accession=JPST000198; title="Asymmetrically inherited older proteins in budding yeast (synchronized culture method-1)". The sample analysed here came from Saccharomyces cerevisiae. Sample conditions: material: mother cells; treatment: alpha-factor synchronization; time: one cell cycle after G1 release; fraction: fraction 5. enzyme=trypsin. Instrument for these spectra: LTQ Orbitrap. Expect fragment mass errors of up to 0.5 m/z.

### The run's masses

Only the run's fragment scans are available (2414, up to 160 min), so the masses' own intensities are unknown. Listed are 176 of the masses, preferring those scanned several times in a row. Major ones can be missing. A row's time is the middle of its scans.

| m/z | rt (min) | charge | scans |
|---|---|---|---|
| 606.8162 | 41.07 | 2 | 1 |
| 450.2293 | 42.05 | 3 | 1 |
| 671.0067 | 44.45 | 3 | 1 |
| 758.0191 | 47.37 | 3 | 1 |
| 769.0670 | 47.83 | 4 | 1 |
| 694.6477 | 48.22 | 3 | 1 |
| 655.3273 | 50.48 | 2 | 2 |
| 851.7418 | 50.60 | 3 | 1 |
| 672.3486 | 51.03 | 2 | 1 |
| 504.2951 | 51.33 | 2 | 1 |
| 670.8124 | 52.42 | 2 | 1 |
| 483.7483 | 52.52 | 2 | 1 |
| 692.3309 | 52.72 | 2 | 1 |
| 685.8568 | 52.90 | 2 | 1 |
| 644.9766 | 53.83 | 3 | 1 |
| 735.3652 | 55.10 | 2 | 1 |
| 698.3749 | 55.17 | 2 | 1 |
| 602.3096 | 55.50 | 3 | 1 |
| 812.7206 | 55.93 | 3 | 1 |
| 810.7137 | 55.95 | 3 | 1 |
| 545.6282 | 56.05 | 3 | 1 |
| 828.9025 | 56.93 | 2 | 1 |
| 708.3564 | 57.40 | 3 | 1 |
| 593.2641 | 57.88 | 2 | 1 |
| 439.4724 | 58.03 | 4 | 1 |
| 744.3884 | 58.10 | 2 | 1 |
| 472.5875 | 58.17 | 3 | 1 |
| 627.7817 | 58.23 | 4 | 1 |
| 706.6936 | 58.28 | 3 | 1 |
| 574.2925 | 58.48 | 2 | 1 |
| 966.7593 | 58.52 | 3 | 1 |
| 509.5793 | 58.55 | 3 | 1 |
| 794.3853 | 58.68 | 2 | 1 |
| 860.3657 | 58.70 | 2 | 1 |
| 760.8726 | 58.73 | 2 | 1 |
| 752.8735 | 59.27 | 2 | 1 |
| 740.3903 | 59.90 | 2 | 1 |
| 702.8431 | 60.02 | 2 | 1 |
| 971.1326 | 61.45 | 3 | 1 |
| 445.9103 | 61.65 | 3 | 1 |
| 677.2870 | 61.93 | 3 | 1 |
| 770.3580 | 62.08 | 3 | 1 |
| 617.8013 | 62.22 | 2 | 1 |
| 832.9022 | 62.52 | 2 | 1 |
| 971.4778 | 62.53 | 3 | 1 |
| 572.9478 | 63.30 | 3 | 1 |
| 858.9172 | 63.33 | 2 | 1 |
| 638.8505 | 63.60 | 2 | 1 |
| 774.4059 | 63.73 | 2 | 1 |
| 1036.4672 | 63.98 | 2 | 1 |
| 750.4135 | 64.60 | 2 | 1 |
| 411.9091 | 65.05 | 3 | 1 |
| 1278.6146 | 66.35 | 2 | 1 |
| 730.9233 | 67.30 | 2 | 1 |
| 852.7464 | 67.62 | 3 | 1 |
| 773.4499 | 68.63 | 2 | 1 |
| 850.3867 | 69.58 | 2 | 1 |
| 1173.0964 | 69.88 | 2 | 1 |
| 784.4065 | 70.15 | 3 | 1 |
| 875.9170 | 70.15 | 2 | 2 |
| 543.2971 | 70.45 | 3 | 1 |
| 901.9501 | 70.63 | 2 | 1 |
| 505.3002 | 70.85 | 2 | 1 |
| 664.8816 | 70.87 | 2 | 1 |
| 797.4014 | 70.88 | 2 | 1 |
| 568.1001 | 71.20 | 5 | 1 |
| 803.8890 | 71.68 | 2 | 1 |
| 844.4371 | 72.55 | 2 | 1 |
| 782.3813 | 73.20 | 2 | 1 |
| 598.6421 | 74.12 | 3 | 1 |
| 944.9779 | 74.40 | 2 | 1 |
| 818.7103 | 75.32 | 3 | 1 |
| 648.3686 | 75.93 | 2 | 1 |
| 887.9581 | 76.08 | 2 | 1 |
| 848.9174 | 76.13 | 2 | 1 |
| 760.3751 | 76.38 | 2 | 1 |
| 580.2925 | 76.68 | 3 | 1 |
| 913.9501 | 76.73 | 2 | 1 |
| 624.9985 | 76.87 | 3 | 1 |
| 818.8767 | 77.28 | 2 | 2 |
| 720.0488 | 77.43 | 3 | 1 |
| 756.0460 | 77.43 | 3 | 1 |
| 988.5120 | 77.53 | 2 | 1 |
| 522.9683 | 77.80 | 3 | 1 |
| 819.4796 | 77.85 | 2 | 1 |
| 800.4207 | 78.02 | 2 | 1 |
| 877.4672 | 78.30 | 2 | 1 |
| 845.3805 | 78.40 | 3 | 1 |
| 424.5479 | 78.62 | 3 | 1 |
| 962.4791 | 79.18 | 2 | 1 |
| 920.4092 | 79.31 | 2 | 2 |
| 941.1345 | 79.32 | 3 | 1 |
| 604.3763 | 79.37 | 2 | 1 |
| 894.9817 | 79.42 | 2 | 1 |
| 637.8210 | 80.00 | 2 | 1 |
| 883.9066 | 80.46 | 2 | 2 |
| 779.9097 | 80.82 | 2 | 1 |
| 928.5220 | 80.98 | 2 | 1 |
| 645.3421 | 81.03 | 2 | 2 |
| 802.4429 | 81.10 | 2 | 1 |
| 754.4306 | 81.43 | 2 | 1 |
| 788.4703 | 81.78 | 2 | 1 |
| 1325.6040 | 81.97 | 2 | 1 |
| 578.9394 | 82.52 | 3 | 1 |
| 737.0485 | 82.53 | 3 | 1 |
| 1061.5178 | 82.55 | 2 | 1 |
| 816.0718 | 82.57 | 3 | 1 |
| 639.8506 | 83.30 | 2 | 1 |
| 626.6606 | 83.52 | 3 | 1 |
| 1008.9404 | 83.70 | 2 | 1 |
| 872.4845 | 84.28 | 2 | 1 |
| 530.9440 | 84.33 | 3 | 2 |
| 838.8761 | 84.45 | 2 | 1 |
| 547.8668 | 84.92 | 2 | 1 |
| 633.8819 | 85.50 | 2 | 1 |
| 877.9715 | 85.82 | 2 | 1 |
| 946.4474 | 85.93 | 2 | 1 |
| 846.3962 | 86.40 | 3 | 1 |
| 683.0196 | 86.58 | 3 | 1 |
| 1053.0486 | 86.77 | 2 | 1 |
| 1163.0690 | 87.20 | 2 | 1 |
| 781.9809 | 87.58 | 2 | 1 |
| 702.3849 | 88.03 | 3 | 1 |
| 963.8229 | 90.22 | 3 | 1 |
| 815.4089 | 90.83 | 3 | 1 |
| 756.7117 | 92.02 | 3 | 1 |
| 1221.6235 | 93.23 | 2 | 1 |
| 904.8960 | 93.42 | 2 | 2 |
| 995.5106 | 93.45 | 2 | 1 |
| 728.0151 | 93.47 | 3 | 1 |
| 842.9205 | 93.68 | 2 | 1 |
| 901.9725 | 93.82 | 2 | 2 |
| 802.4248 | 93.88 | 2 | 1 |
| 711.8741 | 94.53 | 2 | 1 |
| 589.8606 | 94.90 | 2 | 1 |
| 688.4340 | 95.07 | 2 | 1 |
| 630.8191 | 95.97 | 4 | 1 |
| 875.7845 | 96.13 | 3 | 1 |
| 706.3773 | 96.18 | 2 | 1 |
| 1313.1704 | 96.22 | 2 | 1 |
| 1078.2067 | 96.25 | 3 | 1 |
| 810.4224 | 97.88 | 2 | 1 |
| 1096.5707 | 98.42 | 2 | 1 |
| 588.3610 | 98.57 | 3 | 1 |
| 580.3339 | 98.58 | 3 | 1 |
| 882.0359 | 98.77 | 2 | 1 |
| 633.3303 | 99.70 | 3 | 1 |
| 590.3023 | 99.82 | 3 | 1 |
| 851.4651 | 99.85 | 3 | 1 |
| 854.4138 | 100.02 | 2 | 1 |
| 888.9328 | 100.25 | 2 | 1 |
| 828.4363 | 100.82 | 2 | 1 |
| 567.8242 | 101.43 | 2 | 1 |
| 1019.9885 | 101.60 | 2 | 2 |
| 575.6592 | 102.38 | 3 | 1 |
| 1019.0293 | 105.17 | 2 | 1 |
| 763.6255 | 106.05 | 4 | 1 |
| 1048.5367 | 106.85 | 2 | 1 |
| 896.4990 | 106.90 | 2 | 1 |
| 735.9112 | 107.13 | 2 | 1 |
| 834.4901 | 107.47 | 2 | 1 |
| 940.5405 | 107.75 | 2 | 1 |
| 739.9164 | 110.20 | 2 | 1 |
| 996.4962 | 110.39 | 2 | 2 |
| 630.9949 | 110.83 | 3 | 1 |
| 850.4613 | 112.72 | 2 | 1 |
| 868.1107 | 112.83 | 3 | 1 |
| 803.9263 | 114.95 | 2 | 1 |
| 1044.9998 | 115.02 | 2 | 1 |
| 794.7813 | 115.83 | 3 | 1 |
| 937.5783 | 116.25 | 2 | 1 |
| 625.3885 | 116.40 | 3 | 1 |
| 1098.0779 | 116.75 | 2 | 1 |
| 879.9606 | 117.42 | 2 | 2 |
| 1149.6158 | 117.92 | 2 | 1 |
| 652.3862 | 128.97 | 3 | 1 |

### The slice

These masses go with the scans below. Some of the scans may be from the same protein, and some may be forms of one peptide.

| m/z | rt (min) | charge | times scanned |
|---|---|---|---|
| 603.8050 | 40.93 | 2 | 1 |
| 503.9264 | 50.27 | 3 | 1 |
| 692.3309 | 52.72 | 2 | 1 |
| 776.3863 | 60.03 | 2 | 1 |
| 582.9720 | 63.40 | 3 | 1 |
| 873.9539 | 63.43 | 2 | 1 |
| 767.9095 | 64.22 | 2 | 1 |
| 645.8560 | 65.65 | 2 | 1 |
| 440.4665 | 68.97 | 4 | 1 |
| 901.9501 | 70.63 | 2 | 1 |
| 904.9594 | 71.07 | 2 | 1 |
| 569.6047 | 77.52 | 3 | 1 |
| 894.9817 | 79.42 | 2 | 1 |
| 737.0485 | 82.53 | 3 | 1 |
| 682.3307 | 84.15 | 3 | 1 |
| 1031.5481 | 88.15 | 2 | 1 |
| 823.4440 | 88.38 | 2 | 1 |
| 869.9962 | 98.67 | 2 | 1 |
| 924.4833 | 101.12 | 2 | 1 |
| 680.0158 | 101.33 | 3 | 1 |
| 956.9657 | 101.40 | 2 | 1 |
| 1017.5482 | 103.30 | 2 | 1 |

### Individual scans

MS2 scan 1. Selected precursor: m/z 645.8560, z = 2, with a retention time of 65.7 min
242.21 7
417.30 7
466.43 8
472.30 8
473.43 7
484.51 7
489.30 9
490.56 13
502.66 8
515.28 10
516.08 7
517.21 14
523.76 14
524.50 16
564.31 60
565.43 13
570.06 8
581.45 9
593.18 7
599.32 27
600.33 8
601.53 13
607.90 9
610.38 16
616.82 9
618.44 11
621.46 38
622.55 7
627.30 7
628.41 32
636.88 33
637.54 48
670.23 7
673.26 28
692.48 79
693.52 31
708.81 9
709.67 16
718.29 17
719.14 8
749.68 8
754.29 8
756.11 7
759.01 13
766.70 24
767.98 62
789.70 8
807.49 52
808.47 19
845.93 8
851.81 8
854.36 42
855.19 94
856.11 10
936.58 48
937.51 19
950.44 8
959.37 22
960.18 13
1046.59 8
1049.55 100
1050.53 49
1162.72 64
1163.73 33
Plausible peptides:
1) KLLEDAGFIER | 99%
Interpreted peaks:
y3 +IER	417.30
y4 +F	564.31
y5 +G	621.46
y6 +A	692.48
y7 +D	807.49
y8 +E	936.58
y9 +L	1049.55
y10 +L	1162.72
b2 +KL	242.21
b4 +LE	484.51
b5 +D	599.32
b4-H2O	466.43
b5-H2O	581.45
prec-H2O^2	636.88
y4 isotope	565.43
b5 isotope	600.33
y5 isotope	622.55
y6 isotope	693.52
y7 isotope	808.47
y8 isotope	937.51
y9 isotope	1050.53
y10 isotope	1163.73

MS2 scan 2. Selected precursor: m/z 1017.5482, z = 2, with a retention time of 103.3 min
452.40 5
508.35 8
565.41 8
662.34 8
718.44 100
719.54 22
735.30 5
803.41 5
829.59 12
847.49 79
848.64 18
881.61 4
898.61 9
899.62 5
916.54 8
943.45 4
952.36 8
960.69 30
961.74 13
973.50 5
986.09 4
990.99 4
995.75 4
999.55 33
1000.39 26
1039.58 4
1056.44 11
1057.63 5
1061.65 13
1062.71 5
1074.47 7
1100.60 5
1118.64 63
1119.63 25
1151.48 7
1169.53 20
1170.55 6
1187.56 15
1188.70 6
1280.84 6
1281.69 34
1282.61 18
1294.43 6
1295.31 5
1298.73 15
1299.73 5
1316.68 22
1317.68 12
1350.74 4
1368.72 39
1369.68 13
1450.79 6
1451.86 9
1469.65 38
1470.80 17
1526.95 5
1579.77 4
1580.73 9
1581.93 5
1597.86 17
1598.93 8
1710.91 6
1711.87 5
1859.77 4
Plausible peptides:
1) IPLLQTSYGTIEPLGFER | 99%
Interpreted peaks:
y4	508.35
y6 +PL	718.44
y7 +E	847.49
y8 +I	960.69
y9 +T	1061.65
y10 +G	1118.64
y11 +Y	1281.69
y12 +S	1368.72
y13 +T	1469.65
y14 +Q	1597.86
y15 +L	1710.91
b5	565.41
b8 +TSY	916.54
b9 +G	973.50
b12 +TIE	1316.68
b14 +PL	1526.95
y8-NH3	943.45
y10-H2O	1100.60
y12-H2O	1350.74
y13-H2O	1451.86
y14-H2O	1579.77
y14-NH3	1580.73
b8-H2O	898.61
b12-H2O	1298.73
y6 isotope	719.54
y7 isotope	848.64
y8 isotope	961.74
y9 isotope	1062.71
y10 isotope	1119.63
y11 isotope	1282.61
b12 isotope	1317.68
y12 isotope	1369.68
y13 isotope	1470.80
y14 isotope	1598.93
y15 isotope	1711.87

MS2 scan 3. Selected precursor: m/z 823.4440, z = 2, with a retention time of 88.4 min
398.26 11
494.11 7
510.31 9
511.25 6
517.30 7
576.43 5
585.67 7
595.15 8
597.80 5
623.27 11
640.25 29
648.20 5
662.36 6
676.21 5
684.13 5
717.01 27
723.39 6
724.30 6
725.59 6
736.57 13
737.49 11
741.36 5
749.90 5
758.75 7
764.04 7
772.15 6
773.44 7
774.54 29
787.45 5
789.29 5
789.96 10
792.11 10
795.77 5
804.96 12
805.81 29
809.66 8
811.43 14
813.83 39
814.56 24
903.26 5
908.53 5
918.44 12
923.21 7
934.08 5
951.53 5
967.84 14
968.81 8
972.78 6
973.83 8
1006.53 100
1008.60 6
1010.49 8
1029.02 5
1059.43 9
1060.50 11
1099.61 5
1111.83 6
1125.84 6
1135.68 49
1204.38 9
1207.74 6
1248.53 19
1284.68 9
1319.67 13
Plausible peptides:
1) NVIAIEPGEFTINTK | 99%
Interpreted peaks:
y5	576.43
y6 +F	723.39
y9 +PGE	1006.53
y10 +E	1135.68
y11 +I	1248.53
y12 +A	1319.67
y13^2 +I	717.01
b4	398.26
b6 +IE	640.25
b12	1284.68
b6-NH3	623.27
prec-H2O^2	814.56

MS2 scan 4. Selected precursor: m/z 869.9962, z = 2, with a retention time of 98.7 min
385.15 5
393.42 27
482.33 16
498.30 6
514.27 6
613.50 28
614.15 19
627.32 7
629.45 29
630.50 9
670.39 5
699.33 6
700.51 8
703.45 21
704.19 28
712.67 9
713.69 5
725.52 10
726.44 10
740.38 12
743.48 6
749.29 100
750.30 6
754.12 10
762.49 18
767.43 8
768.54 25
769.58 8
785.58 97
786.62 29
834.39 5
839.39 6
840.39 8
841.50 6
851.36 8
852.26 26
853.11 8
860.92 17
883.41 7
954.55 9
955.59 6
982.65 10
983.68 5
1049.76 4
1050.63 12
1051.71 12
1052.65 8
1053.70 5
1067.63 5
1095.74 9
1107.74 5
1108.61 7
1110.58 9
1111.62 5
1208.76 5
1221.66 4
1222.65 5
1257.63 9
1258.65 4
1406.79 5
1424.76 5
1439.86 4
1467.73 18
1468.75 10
Plausible peptides:
1) LEAAELLVDRFPLPR | 99%
Interpreted peaks:
y4	482.33
y5 +F	629.45
y6 +R	785.58
y10^2	613.50
y13^2 +AAE	749.29
b5	514.27
b6 +L	627.32
b7 +L	740.38
b8 +V	839.39
b9 +D	954.55
b10 +R	1110.58
b11 +F	1257.63
b13 +PL	1467.73
y6-H2O	767.43
y6-NH3	768.54
y7-NH3	883.41
y10-NH3	1208.76
a13	1439.86
prec-H2O^2	860.92
y5 isotope	630.50
y6-NH3 isotope	769.58
y6 isotope	786.62
b9 isotope	955.59
b10 isotope	1111.62
b11 isotope	1258.65
b13 isotope	1468.75

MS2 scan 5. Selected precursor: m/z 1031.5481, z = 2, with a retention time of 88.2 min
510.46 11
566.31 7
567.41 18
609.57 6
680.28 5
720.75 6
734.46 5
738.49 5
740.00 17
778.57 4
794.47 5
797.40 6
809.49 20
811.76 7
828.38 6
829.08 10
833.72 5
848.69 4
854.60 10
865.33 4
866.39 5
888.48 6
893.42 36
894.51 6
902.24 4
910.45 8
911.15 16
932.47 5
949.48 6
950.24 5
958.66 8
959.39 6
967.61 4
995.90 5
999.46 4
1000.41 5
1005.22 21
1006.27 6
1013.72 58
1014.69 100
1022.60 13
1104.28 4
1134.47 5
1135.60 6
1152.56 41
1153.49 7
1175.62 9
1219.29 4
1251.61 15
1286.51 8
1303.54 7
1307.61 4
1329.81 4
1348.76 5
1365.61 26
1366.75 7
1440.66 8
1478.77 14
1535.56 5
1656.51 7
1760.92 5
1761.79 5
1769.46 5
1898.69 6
Plausible peptides:
1) QLLNDLNVNNDAEVLIHK | 99%
Interpreted peaks:
y4	510.46
y6 +EV	738.49
y7 +A	809.49
y10 +NND	1152.56
y11 +V	1251.61
y12 +N	1365.61
y13 +L	1478.77
y13^2	740.00
y14^2 +D	797.40
y15^2 +N	854.60
y16^2 +L	911.15
y17^2 +L	967.61
b8	910.45
y10-H2O	1134.47
y10-NH3	1135.60
b5-H2O	566.31
b6-NH3	680.28
b7-NH3	794.47
b8-NH3	893.42
b12-NH3	1307.61
b16-H2O	1760.92
b17^2 or y17-H2O^2	958.66
prec-H2O^2	1022.60
b8-NH3 isotope	894.51
y10 isotope	1153.49
y12 isotope	1366.75

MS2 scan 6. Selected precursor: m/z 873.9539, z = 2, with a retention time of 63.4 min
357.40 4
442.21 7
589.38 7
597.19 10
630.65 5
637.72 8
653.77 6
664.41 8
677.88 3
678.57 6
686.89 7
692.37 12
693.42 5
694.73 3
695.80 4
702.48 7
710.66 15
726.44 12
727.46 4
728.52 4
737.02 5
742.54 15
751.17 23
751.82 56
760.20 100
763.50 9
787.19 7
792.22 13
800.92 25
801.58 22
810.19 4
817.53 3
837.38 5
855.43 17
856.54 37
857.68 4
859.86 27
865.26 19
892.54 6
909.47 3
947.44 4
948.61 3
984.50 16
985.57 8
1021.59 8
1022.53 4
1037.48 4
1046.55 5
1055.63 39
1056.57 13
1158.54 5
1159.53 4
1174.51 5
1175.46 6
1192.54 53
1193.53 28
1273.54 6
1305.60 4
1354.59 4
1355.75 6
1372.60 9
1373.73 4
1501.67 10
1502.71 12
Plausible peptides:
1) IDVNIHAEEHTIEVK | 99%
Interpreted peaks:
y5	589.38
y6 +H	726.44
y7 +E	855.43
y8 +E	984.50
y9 +A	1055.63
y10 +H	1192.54
y10^2	597.19
y11 +I	1305.60
y12^2 +N	710.66
y13^2 +V	760.20
y14^2 +D	817.53
b4	442.21
b6 +IH	692.37
b7 +A	763.50
b8 +E	892.54
b9 +E	1021.59
b10 +H	1158.54
b12 +TI	1372.60
b13 +E	1501.67
b13^2	751.82
b14^2 +V	800.92
y7-H2O	837.38
y9-H2O	1037.48
y10-H2O	1174.51
b12-H2O	1354.59
b12-NH3	1355.75
a6	664.41
prec-H2O^2	865.26
b6 isotope	693.42
y6 isotope	727.46
y8 isotope	985.57
b9 isotope	1022.53
y9 isotope	1056.57
b10 isotope	1159.53
y10 isotope	1193.53
b12 isotope	1373.73
b13 isotope	1502.71

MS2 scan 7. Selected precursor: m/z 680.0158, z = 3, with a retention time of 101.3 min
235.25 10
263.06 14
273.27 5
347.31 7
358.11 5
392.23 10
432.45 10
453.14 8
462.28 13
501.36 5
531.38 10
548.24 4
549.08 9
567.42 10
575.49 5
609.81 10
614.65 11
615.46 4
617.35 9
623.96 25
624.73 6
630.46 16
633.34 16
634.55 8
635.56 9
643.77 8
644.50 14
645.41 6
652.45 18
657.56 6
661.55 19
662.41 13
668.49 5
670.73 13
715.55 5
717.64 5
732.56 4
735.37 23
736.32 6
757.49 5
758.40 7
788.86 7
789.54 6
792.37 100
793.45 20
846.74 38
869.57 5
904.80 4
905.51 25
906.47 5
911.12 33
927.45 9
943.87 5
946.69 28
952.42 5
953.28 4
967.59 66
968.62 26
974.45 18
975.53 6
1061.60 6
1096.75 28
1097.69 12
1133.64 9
Plausible peptides:
1) SGKPFIAGFDLIGC[Carbamidomethyl]IDEAK | 99%
Interpreted peaks:
y3 +EAK	347.31
y4 +D	462.28
y5 +I	575.49
y6 +C[Carbamidomethyl]	735.37
y7 +G	792.37
b3 +SGK	273.27
b6 +PFI	630.46
b8 +AG	758.40
b12^2	623.96
b13^2 +G	652.45
b14^2 +C[Carbamidomethyl]	732.56
b15^2 +I	788.86
b16^2 +D	846.74
b17^2 +E	911.12
b18^2 +A	946.69
b9^2 or y8^2	453.14
y10^2 or b11^2	567.42
y8 or b9	905.51
b11 or y10	1133.64
y6 isotope	736.32
y7 isotope	793.45

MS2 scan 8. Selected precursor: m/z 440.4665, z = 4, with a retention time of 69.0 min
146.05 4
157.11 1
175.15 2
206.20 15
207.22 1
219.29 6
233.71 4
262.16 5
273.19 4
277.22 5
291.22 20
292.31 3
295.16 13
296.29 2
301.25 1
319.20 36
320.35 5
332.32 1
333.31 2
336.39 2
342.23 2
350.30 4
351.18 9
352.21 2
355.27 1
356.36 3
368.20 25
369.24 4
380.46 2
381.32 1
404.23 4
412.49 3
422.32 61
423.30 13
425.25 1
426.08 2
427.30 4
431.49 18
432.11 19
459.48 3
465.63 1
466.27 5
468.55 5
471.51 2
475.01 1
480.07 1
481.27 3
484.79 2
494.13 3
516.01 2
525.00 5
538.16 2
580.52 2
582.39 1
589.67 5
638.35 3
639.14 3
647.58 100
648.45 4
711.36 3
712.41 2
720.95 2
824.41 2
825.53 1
Plausible peptides:
1) FRYDEIKPEDFGSR | 99%
Interpreted peaks:
y2 +SR	262.16
y3 +G	319.20
y4 +F	466.27
y5^2 +D	291.22
y7^2 +PE	404.23
b5	711.36
b10^2	647.58
b10^3	432.11
b11^2 +F	720.95
b5 isotope	712.41

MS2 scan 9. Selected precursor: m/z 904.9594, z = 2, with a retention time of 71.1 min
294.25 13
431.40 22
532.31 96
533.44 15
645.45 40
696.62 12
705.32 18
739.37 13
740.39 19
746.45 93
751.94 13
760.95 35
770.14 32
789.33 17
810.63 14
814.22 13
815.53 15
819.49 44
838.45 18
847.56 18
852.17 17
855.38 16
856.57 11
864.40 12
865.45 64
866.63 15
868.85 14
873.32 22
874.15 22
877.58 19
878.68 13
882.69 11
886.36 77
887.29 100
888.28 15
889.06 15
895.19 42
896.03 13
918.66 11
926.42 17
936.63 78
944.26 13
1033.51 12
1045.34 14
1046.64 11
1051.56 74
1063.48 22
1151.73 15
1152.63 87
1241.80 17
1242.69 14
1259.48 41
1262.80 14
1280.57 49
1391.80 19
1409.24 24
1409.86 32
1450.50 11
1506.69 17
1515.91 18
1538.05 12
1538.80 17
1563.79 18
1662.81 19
Plausible peptides:
1) GNVEEQTDALTITHFK[Label:13C(6)] | 99%
Interpreted peaks:
y7	865.45
y8 +A	936.63
y9 +D	1051.56
y10 +T	1152.63
y11 +Q	1280.57
y12 +E	1409.86
y12^2	705.32
y13 +E	1538.80
y13^2	770.14
y14^2 +V	819.49
b8	873.32
b9 +A	944.26
y7-H2O	847.56
y9-H2O	1033.51
b7-H2O	740.39
b8-H2O	855.38
b9-H2O	926.42
b8-H2O isotope	856.57
y7 isotope	866.63

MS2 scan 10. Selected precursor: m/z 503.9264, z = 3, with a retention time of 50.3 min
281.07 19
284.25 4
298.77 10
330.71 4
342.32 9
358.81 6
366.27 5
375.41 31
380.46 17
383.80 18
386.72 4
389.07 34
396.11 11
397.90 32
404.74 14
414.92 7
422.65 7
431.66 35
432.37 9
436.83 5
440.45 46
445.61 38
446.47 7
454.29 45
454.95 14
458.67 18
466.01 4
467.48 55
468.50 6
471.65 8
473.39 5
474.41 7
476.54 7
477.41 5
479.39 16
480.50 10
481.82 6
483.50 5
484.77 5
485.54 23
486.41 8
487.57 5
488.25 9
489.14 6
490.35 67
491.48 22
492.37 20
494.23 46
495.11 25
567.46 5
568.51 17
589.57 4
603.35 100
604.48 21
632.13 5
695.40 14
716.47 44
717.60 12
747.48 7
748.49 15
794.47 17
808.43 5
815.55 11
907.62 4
Plausible peptides:
1) HKDEGQVILDAER | 99%
Interpreted peaks:
y3 +AER	375.41
y4 +D	490.35
y5 +L	603.35
y6 +I	716.47
y6^2	358.81
y7 +V	815.55
b5	567.46
b5^2	284.25
b6 +Q	695.40
b7 +V	794.47
b7^2	397.90
b8 +I	907.62
b8^2	454.29
b10^2 +LD	568.51
y4 isotope	491.48
y5 isotope	604.48
y6 isotope	717.60

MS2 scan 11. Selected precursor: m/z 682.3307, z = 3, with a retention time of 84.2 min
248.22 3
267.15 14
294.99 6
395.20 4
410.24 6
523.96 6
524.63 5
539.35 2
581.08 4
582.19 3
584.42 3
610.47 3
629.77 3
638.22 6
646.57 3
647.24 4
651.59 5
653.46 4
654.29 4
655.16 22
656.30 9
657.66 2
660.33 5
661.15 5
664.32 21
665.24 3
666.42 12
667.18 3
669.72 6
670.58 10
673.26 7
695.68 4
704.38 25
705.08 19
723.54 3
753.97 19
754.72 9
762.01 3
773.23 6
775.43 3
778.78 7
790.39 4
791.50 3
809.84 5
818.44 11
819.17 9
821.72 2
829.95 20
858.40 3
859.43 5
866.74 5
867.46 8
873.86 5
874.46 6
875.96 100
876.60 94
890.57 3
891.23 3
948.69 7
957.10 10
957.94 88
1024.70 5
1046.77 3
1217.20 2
Plausible peptides:
1) MYDEVVFDHLHEITYK[Label:13C(6)] | 99%
Interpreted peaks:
y8	1046.77
y8^2	523.96
y10^2 +FD	655.16
y11^2 +V	704.38
y12^2 +V	753.97
y13^2 +E	818.44
y14^2 +D	875.96
y15^2 +Y	957.94
b2 +MY	294.99
b3 +D	410.24
b4 +E	539.35
b5 +V	638.22
a2	267.15

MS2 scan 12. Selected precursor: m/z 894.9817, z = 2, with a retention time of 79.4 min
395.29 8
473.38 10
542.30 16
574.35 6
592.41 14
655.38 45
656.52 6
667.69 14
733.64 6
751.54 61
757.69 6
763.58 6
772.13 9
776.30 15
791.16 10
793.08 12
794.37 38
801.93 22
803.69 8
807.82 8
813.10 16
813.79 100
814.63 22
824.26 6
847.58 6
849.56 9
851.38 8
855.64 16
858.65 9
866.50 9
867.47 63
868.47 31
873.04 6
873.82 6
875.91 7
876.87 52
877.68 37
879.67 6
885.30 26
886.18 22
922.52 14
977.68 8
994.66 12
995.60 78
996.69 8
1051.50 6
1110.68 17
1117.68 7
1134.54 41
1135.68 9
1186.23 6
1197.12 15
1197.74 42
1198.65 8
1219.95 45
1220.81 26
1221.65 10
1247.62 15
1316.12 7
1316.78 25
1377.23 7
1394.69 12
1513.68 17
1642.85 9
Plausible peptides:
1) WTGQLSDK[Label:13C(6)]PDIFLEK[Label:13C(6)] | 99%
Interpreted peaks:
y3 +LEK[Label:13C(6)]	395.29
y4 +F	542.30
y5 +I	655.38
y7 +PD	867.47
y11	1316.78
y13^2 +GQ	751.54
y14^2 +T	801.93
b4	473.38
b8	922.52
b10 +PD	1134.54
b11 +I	1247.62
b12 +F	1394.69
y7-H2O	849.56
y14-H2O^2	793.08
y5 isotope	656.52
y7 isotope	868.47
b10 isotope	1135.68

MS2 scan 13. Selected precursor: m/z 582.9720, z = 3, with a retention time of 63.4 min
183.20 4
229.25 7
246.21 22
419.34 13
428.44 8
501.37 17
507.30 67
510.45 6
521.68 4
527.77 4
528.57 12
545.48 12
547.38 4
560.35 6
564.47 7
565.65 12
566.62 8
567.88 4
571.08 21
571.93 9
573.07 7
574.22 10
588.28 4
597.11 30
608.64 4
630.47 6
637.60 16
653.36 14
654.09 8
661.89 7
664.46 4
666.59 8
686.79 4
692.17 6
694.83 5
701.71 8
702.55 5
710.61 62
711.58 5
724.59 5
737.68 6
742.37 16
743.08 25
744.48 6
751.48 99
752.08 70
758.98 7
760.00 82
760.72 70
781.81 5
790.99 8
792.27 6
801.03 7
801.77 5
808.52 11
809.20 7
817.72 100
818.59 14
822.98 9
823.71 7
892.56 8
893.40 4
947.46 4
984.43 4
Same neutral mass as scan 6, at another charge and at about the same time. Shared peaks include that scan's b8, b13^2, b14^2, y8, y10^2, y12^2, y13^2 and y14^2.
Plausible peptides:
1) IDVNIHAEEHTIEVK | 99%
Interpreted peaks:
y2 +VK	246.21
y7^2	428.44
y8 +E	984.43
y9^2 +A	528.57
y10^2 +H	597.11
y11^2 +I	653.36
y12^2 +N	710.61
y13^2 +V	760.00
y13^3	507.30
y14^2 +D	817.72
y14^3	545.48
b8	892.56
b11^2 +EHT	630.47
b13^2 +IE	751.48
b14^2 +V	801.03
y7-H2O^2	419.34
y14-H2O^2	808.52
b13-H2O^2	742.37
b8 isotope	893.40

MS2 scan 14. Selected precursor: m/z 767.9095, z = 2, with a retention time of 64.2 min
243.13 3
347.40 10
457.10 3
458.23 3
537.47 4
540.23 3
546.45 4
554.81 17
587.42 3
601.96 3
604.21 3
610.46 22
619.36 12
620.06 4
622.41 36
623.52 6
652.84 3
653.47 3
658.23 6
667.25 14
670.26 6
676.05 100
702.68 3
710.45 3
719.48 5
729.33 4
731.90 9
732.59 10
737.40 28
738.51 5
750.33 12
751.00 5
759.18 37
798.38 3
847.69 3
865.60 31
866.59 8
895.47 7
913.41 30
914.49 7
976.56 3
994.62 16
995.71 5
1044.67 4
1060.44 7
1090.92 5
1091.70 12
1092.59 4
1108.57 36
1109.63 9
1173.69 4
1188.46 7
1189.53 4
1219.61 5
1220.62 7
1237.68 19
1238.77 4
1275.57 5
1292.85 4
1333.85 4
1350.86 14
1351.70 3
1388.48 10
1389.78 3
Plausible peptides:
1) AILENEKDFQSLK | 99%
Interpreted peaks:
y3 +SLK	347.40
y5 +FQ	622.41
y6 +D	737.40
y7 +K	865.60
y8 +E	994.62
y9 +N	1108.57
y9^2	554.81
y10 +E	1237.68
y10^2	619.36
y11 +L	1350.86
y11^2	676.05
y12^2 +I	732.59
b6	670.26
b7 +K	798.38
b8 +D	913.41
b9 +F	1060.44
b10 +Q	1188.46
b11 +S	1275.57
b12 +L	1388.48
y2-NH3	243.13
y4-NH3	458.23
y6-H2O	719.48
y8-H2O	976.56
y9-NH3	1091.70
y10-H2O	1219.61
y10-NH3	1220.62
y10-H2O^2	610.46
y11-NH3	1333.85
b6-NH3	653.47
b8-H2O	895.47
prec-H2O^2	759.18
y5 isotope	623.52
y6 isotope	738.51
y7 isotope	866.59
b8 isotope	914.49
y8 isotope	995.71
y9-NH3 isotope	1092.59
y9 isotope	1109.63
b10 isotope	1189.53
y10 isotope	1238.77
y11 isotope	1351.70

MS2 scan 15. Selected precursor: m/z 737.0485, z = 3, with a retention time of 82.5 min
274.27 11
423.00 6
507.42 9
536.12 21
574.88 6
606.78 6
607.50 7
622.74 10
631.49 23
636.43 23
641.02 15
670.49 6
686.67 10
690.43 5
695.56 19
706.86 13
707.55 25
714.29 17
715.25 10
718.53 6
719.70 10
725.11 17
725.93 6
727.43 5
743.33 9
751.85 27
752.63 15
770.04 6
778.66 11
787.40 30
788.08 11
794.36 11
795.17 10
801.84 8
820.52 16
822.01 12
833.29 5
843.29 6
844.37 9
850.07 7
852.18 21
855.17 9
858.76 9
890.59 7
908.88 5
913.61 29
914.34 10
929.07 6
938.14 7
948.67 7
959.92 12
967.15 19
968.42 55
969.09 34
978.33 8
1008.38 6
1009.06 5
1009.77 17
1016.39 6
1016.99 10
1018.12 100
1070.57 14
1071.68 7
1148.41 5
Plausible peptides:
1) HVSGPEPNNSEIQIAENLVR[Label:13C(6)] | 90%
Interpreted peaks:
y4	507.42
y5 +E	636.43
y6 +A	707.55
y7 +I	820.52
y8 +Q	948.67
y14^2	801.84
b6	607.50
b11	1148.41
b11^2	574.88
b12^2 +I	631.49
b13^2 +Q	695.56
b14^2 +I	751.85
b15^2 +A	787.40
b16^2 +E	852.18
b17^2 +N	908.88
y6-NH3	690.43
b15-H2O^2	778.66

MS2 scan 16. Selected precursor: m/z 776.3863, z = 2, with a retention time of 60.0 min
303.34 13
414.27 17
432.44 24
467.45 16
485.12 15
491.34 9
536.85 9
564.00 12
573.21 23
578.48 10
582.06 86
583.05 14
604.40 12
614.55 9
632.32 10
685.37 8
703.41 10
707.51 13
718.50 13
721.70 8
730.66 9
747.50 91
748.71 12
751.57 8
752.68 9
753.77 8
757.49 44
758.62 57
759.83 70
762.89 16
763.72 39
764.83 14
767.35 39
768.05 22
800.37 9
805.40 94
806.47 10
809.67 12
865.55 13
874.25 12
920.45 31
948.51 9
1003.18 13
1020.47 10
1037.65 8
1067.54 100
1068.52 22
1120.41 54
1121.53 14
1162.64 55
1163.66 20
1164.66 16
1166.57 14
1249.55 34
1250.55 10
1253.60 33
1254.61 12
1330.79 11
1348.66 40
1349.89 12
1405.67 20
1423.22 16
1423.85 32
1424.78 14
Plausible peptides:
1) KGISVFDSNGDEVGK | 99%
Interpreted peaks:
y3 +VGK	303.34
y7	718.50
y8 +S	805.40
y9 +D	920.45
y10 +F	1067.54
y11 +V	1166.57
y12 +S	1253.60
y14 +GI	1423.85
b6	632.32
b7 +D	747.50
b9 +SN	948.51
b11 +GD	1120.41
b12 +E	1249.55
b13 +V	1348.66
b14 +G	1405.67
y4-H2O	414.27
y6 or a6	604.40
b14^2 or y14-H2O^2	703.41
prec-H2O^2	767.35
y8 isotope	806.47
y10 isotope	1068.52
b11 isotope	1121.53
b12 isotope	1250.55
y12 isotope	1254.61
y14 isotope	1424.78

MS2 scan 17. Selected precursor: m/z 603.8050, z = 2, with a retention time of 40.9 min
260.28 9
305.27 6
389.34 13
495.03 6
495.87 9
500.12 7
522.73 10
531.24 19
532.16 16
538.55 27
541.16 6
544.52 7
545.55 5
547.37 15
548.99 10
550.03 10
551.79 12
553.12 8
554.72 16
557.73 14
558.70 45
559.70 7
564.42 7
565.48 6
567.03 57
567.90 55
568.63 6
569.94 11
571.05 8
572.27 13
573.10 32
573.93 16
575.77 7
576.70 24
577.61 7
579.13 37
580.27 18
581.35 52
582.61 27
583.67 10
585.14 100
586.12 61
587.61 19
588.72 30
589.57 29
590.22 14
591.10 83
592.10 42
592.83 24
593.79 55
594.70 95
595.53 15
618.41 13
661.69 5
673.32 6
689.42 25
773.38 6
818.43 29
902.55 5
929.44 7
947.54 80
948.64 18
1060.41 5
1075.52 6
Plausible peptides:
1) MKEEAALEASK | 99%
Interpreted peaks:
y3 +ASK	305.27
y5 +LE	547.37
y6 +A	618.41
y7 +A	689.42
y8 +E	818.43
y9 +E	947.54
y10 +K	1075.52
y10^2	538.55
b2 +MK	260.28
b3 +E	389.34
b7	773.38
b8 +E	902.55
b10 +AS	1060.41
y9-H2O	929.44
b4-H2O	500.12
b5-NH3	572.27
prec-H2O^2	594.70
y9 isotope	948.64

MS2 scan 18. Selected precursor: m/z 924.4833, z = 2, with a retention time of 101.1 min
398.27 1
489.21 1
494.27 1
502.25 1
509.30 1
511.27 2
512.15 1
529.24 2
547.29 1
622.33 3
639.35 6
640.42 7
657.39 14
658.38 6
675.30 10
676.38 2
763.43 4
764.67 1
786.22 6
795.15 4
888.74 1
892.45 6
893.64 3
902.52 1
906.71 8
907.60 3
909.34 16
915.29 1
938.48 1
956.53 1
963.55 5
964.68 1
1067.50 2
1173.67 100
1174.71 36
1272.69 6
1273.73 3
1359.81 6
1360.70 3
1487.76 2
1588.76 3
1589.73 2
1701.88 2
Plausible peptides:
1) MQTQSVPLAEFNEILK | 99%
Interpreted peaks:
y6	763.43
y7 +E	892.45
y8 +A	963.55
y10 +PL	1173.67
y11 +V	1272.69
y12 +S	1359.81
y14^2 +TQ	795.15
b4	489.21
b6 +SV	675.30
b9 +PLA	956.53
b15	1701.88
b6-H2O	657.39
b9-H2O	938.48
b10-H2O	1067.50
b6 isotope	676.38
y7 isotope	893.64
y8 isotope	964.68
y10 isotope	1174.71
y11 isotope	1273.73
y12 isotope	1360.70

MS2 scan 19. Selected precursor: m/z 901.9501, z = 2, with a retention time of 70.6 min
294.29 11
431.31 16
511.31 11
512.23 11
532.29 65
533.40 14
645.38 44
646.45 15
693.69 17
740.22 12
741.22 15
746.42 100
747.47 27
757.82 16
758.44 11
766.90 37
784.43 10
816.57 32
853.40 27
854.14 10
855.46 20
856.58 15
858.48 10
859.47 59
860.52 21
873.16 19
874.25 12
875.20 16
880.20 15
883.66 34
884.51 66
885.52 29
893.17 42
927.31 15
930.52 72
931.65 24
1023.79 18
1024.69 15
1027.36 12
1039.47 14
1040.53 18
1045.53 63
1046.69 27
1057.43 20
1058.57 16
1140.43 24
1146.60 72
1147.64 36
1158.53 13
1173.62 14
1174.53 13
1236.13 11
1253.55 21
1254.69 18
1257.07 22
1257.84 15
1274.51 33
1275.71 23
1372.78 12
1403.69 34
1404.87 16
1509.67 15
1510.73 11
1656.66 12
Against scan 9, this peptide measures about 6.02 Da lighter. Moved by the same mass: that scan's y7 to 859.47, y8 to 930.52, y9 to 1045.53, y10 to 1146.60, y11 to 1274.51.
Plausible peptides:
1) GNVEEQTDALTITHFK | 99%
Interpreted peaks:
y2 +FK	294.29
y3 +H	431.31
y4 +T	532.29
y5 +I	645.38
y6 +T	746.42
y7 +L	859.47
y8 +A	930.52
y9 +D	1045.53
y10 +T	1146.60
y11 +Q	1274.51
y12 +E	1403.69
y13^2 +E	766.90
y14^2 +V	816.57
b7	758.44
b10 +DAL	1057.43
b11 +T	1158.53
b13 +IT	1372.78
b14 +H	1509.67
b15 +F	1656.66
b5-H2O	511.31
b7-H2O	740.22
b7-NH3	741.22
b9-NH3	927.31
b10-H2O	1039.47
b10-NH3	1040.53
b11-H2O	1140.43
b12-H2O	1253.55
prec-H2O^2	893.17
y4 isotope	533.40
y5 isotope	646.45
y6 isotope	747.47
y7 isotope	860.52
y8 isotope	931.65
y9 isotope	1046.69
b10 isotope	1058.57
y10 isotope	1147.64
b12-H2O isotope	1254.69
y11 isotope	1275.71
y12 isotope	1404.87
b14 isotope	1510.73

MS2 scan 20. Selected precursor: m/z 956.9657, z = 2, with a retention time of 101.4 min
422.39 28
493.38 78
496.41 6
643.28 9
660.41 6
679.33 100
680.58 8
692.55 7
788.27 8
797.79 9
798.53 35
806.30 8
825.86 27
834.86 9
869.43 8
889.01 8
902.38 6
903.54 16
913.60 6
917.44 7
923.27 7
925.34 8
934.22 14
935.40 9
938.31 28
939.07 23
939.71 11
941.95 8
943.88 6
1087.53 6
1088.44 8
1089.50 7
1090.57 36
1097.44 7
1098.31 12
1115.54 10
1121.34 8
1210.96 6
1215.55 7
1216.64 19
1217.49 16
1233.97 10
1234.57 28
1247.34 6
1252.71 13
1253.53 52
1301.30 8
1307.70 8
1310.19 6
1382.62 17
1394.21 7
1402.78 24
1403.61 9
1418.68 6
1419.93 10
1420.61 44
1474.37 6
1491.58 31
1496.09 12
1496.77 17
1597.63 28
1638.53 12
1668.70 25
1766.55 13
Plausible peptides:
1) MIATNEYEYLWAFQK[Label:13C(6)] | 99%
Interpreted peaks:
y6	798.53
y8 +EY	1090.57
y9 +Y	1253.53
y10 +E	1382.62
y11 +N	1496.77
y12 +T	1597.63
y13 +A	1668.70
y13^2	834.86
b6	660.41
b9 +YEY	1115.54
y13-H2O^2	825.86
b6-NH3	643.28
b7-NH3	806.30
b8-H2O	934.22
b9-H2O	1097.44
b9-NH3	1098.31
a9	1087.53

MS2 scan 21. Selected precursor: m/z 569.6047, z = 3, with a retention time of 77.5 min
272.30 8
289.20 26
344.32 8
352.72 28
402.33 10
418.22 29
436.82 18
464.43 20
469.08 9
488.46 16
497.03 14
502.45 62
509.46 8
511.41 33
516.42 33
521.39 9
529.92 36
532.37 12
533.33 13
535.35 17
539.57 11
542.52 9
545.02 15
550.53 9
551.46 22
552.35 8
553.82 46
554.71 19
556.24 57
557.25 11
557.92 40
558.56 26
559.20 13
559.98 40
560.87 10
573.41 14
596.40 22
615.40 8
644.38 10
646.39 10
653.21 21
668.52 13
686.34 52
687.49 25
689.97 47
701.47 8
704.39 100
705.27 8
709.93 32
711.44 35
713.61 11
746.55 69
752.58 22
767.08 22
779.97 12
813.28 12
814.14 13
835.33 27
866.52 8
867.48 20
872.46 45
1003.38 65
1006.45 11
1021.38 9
Plausible peptides:
1) AKEEDIWMMGNINR | 99%
Interpreted peaks:
y2 +NR	289.20
y3 +I	402.33
y4 +N	516.42
y5 +G	573.41
y6 +M	704.39
y6^2	352.72
y7 +M	835.33
y7^2	418.22
y8^2 +W	511.41
y11^2 +EDI	689.97
b6	686.34
b7 +W	872.46
b7^2	436.82
b8 +M	1003.38
b8^2	502.45
b10^2 +MG	596.40
b11^2 +N	653.21
b12^2 +I	709.93
b13^2 +N	767.08
y2-NH3	272.30
b11-H2O^2	644.38
b6 isotope	687.49
y6 isotope	705.27

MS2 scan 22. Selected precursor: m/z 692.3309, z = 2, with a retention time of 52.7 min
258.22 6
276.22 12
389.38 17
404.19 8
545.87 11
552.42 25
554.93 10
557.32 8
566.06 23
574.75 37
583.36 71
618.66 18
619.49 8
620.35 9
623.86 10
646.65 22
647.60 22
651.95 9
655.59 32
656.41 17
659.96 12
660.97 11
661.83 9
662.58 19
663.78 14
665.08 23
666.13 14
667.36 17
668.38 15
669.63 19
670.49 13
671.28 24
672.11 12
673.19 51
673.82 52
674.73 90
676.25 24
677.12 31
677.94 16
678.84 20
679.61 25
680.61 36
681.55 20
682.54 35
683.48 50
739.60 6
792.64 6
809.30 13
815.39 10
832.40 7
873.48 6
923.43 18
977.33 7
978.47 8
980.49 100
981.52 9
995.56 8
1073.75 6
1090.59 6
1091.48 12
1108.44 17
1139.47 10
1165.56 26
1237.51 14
Plausible peptides:
1) FAGQGNQEYIEK | 99%
Interpreted peaks:
y3 +IEK	389.38
y4 +Y	552.42
y6 +QE	809.30
y7 +N	923.43
y8 +G	980.49
y9^2 +Q	554.93
y10 +G	1165.56
y10^2	583.36
b4	404.19
b8	832.40
b9 +Y	995.56
b11 +IE	1237.51
y6-NH3	792.64
b6-H2O	557.32
b8-NH3	815.39
b9-H2O	977.33
b9-NH3	978.47
y2 or b3	276.22
b10-NH3 or y9-NH3	1091.48
y9 or b10	1108.44
prec-H2O^2	683.48
y8 isotope	981.52

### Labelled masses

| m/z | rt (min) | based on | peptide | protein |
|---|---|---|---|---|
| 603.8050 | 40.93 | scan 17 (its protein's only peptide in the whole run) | MKEEAALEASK | OTU2 (rests on one peptide) |
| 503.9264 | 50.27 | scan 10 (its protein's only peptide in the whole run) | HKDEGQVILDAER | GYP8 (rests on one peptide) |
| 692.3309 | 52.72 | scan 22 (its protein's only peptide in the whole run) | FAGQGNQEYIEK | BEM4 (rests on one peptide) |
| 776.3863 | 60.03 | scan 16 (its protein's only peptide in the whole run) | KGISVFDSNGDEVGK | FSF1 (rests on one peptide) |
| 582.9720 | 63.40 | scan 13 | IDVNIHAEEHTIEVK | TOP2 |
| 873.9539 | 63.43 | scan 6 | IDVNIHAEEHTIEVK | TOP2 |
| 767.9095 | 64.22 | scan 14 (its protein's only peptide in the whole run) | AILENEKDFQSLK | CDC37 (rests on one peptide) |
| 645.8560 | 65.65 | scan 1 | KLLEDAGFIER | SEC14 |
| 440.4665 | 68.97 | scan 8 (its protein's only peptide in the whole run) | FRYDEIKPEDFGSR | GTS1 (rests on one peptide) |
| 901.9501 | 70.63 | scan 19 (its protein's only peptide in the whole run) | GNVEEQTDALTITHFK | RVS167 (rests on one peptide) |
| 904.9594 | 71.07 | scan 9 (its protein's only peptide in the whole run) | GNVEEQTDALTITHFK[Label:13C(6)] | RVS167 (rests on one peptide) |
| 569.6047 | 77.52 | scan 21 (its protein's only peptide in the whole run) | AKEEDIWMMGNINR | TSR3 (rests on one peptide) |
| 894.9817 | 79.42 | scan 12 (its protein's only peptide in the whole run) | WTGQLSDK[Label:13C(6)]PDIFLEK[Label:13C(6)] | VTC2 (rests on one peptide) |
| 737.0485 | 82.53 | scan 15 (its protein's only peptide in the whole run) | HVSGPEPNNSEIQIAENLVR[Label:13C(6)] | ANR2 (rests on one peptide) |
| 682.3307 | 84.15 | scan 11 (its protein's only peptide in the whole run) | MYDEVVFDHLHEITYK[Label:13C(6)] | MAS1 (rests on one peptide) |
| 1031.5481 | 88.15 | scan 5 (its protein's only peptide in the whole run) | QLLNDLNVNNDAEVLIHK | PEX25 (rests on one peptide) |
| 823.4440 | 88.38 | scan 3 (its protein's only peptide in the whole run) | NVIAIEPGEFTINTK | TOF1 (rests on one peptide) |
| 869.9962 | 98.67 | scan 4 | LEAAELLVDRFPLPR | SEC23 |
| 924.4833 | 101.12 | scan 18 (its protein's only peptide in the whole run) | MQTQSVPLAEFNEILK | TRZ1 (rests on one peptide) |
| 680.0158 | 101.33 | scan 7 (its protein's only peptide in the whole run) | SGKPFIAGFDLIGC[Carbamidomethyl]IDEAK | PUP3 (rests on one peptide) |
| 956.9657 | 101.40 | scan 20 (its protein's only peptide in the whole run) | MIATNEYEYLWAFQK[Label:13C(6)] | MOB1 (rests on one peptide) |
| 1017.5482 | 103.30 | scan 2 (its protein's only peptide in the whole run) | IPLLQTSYGTIEPLGFER | SAP185 (rests on one peptide) |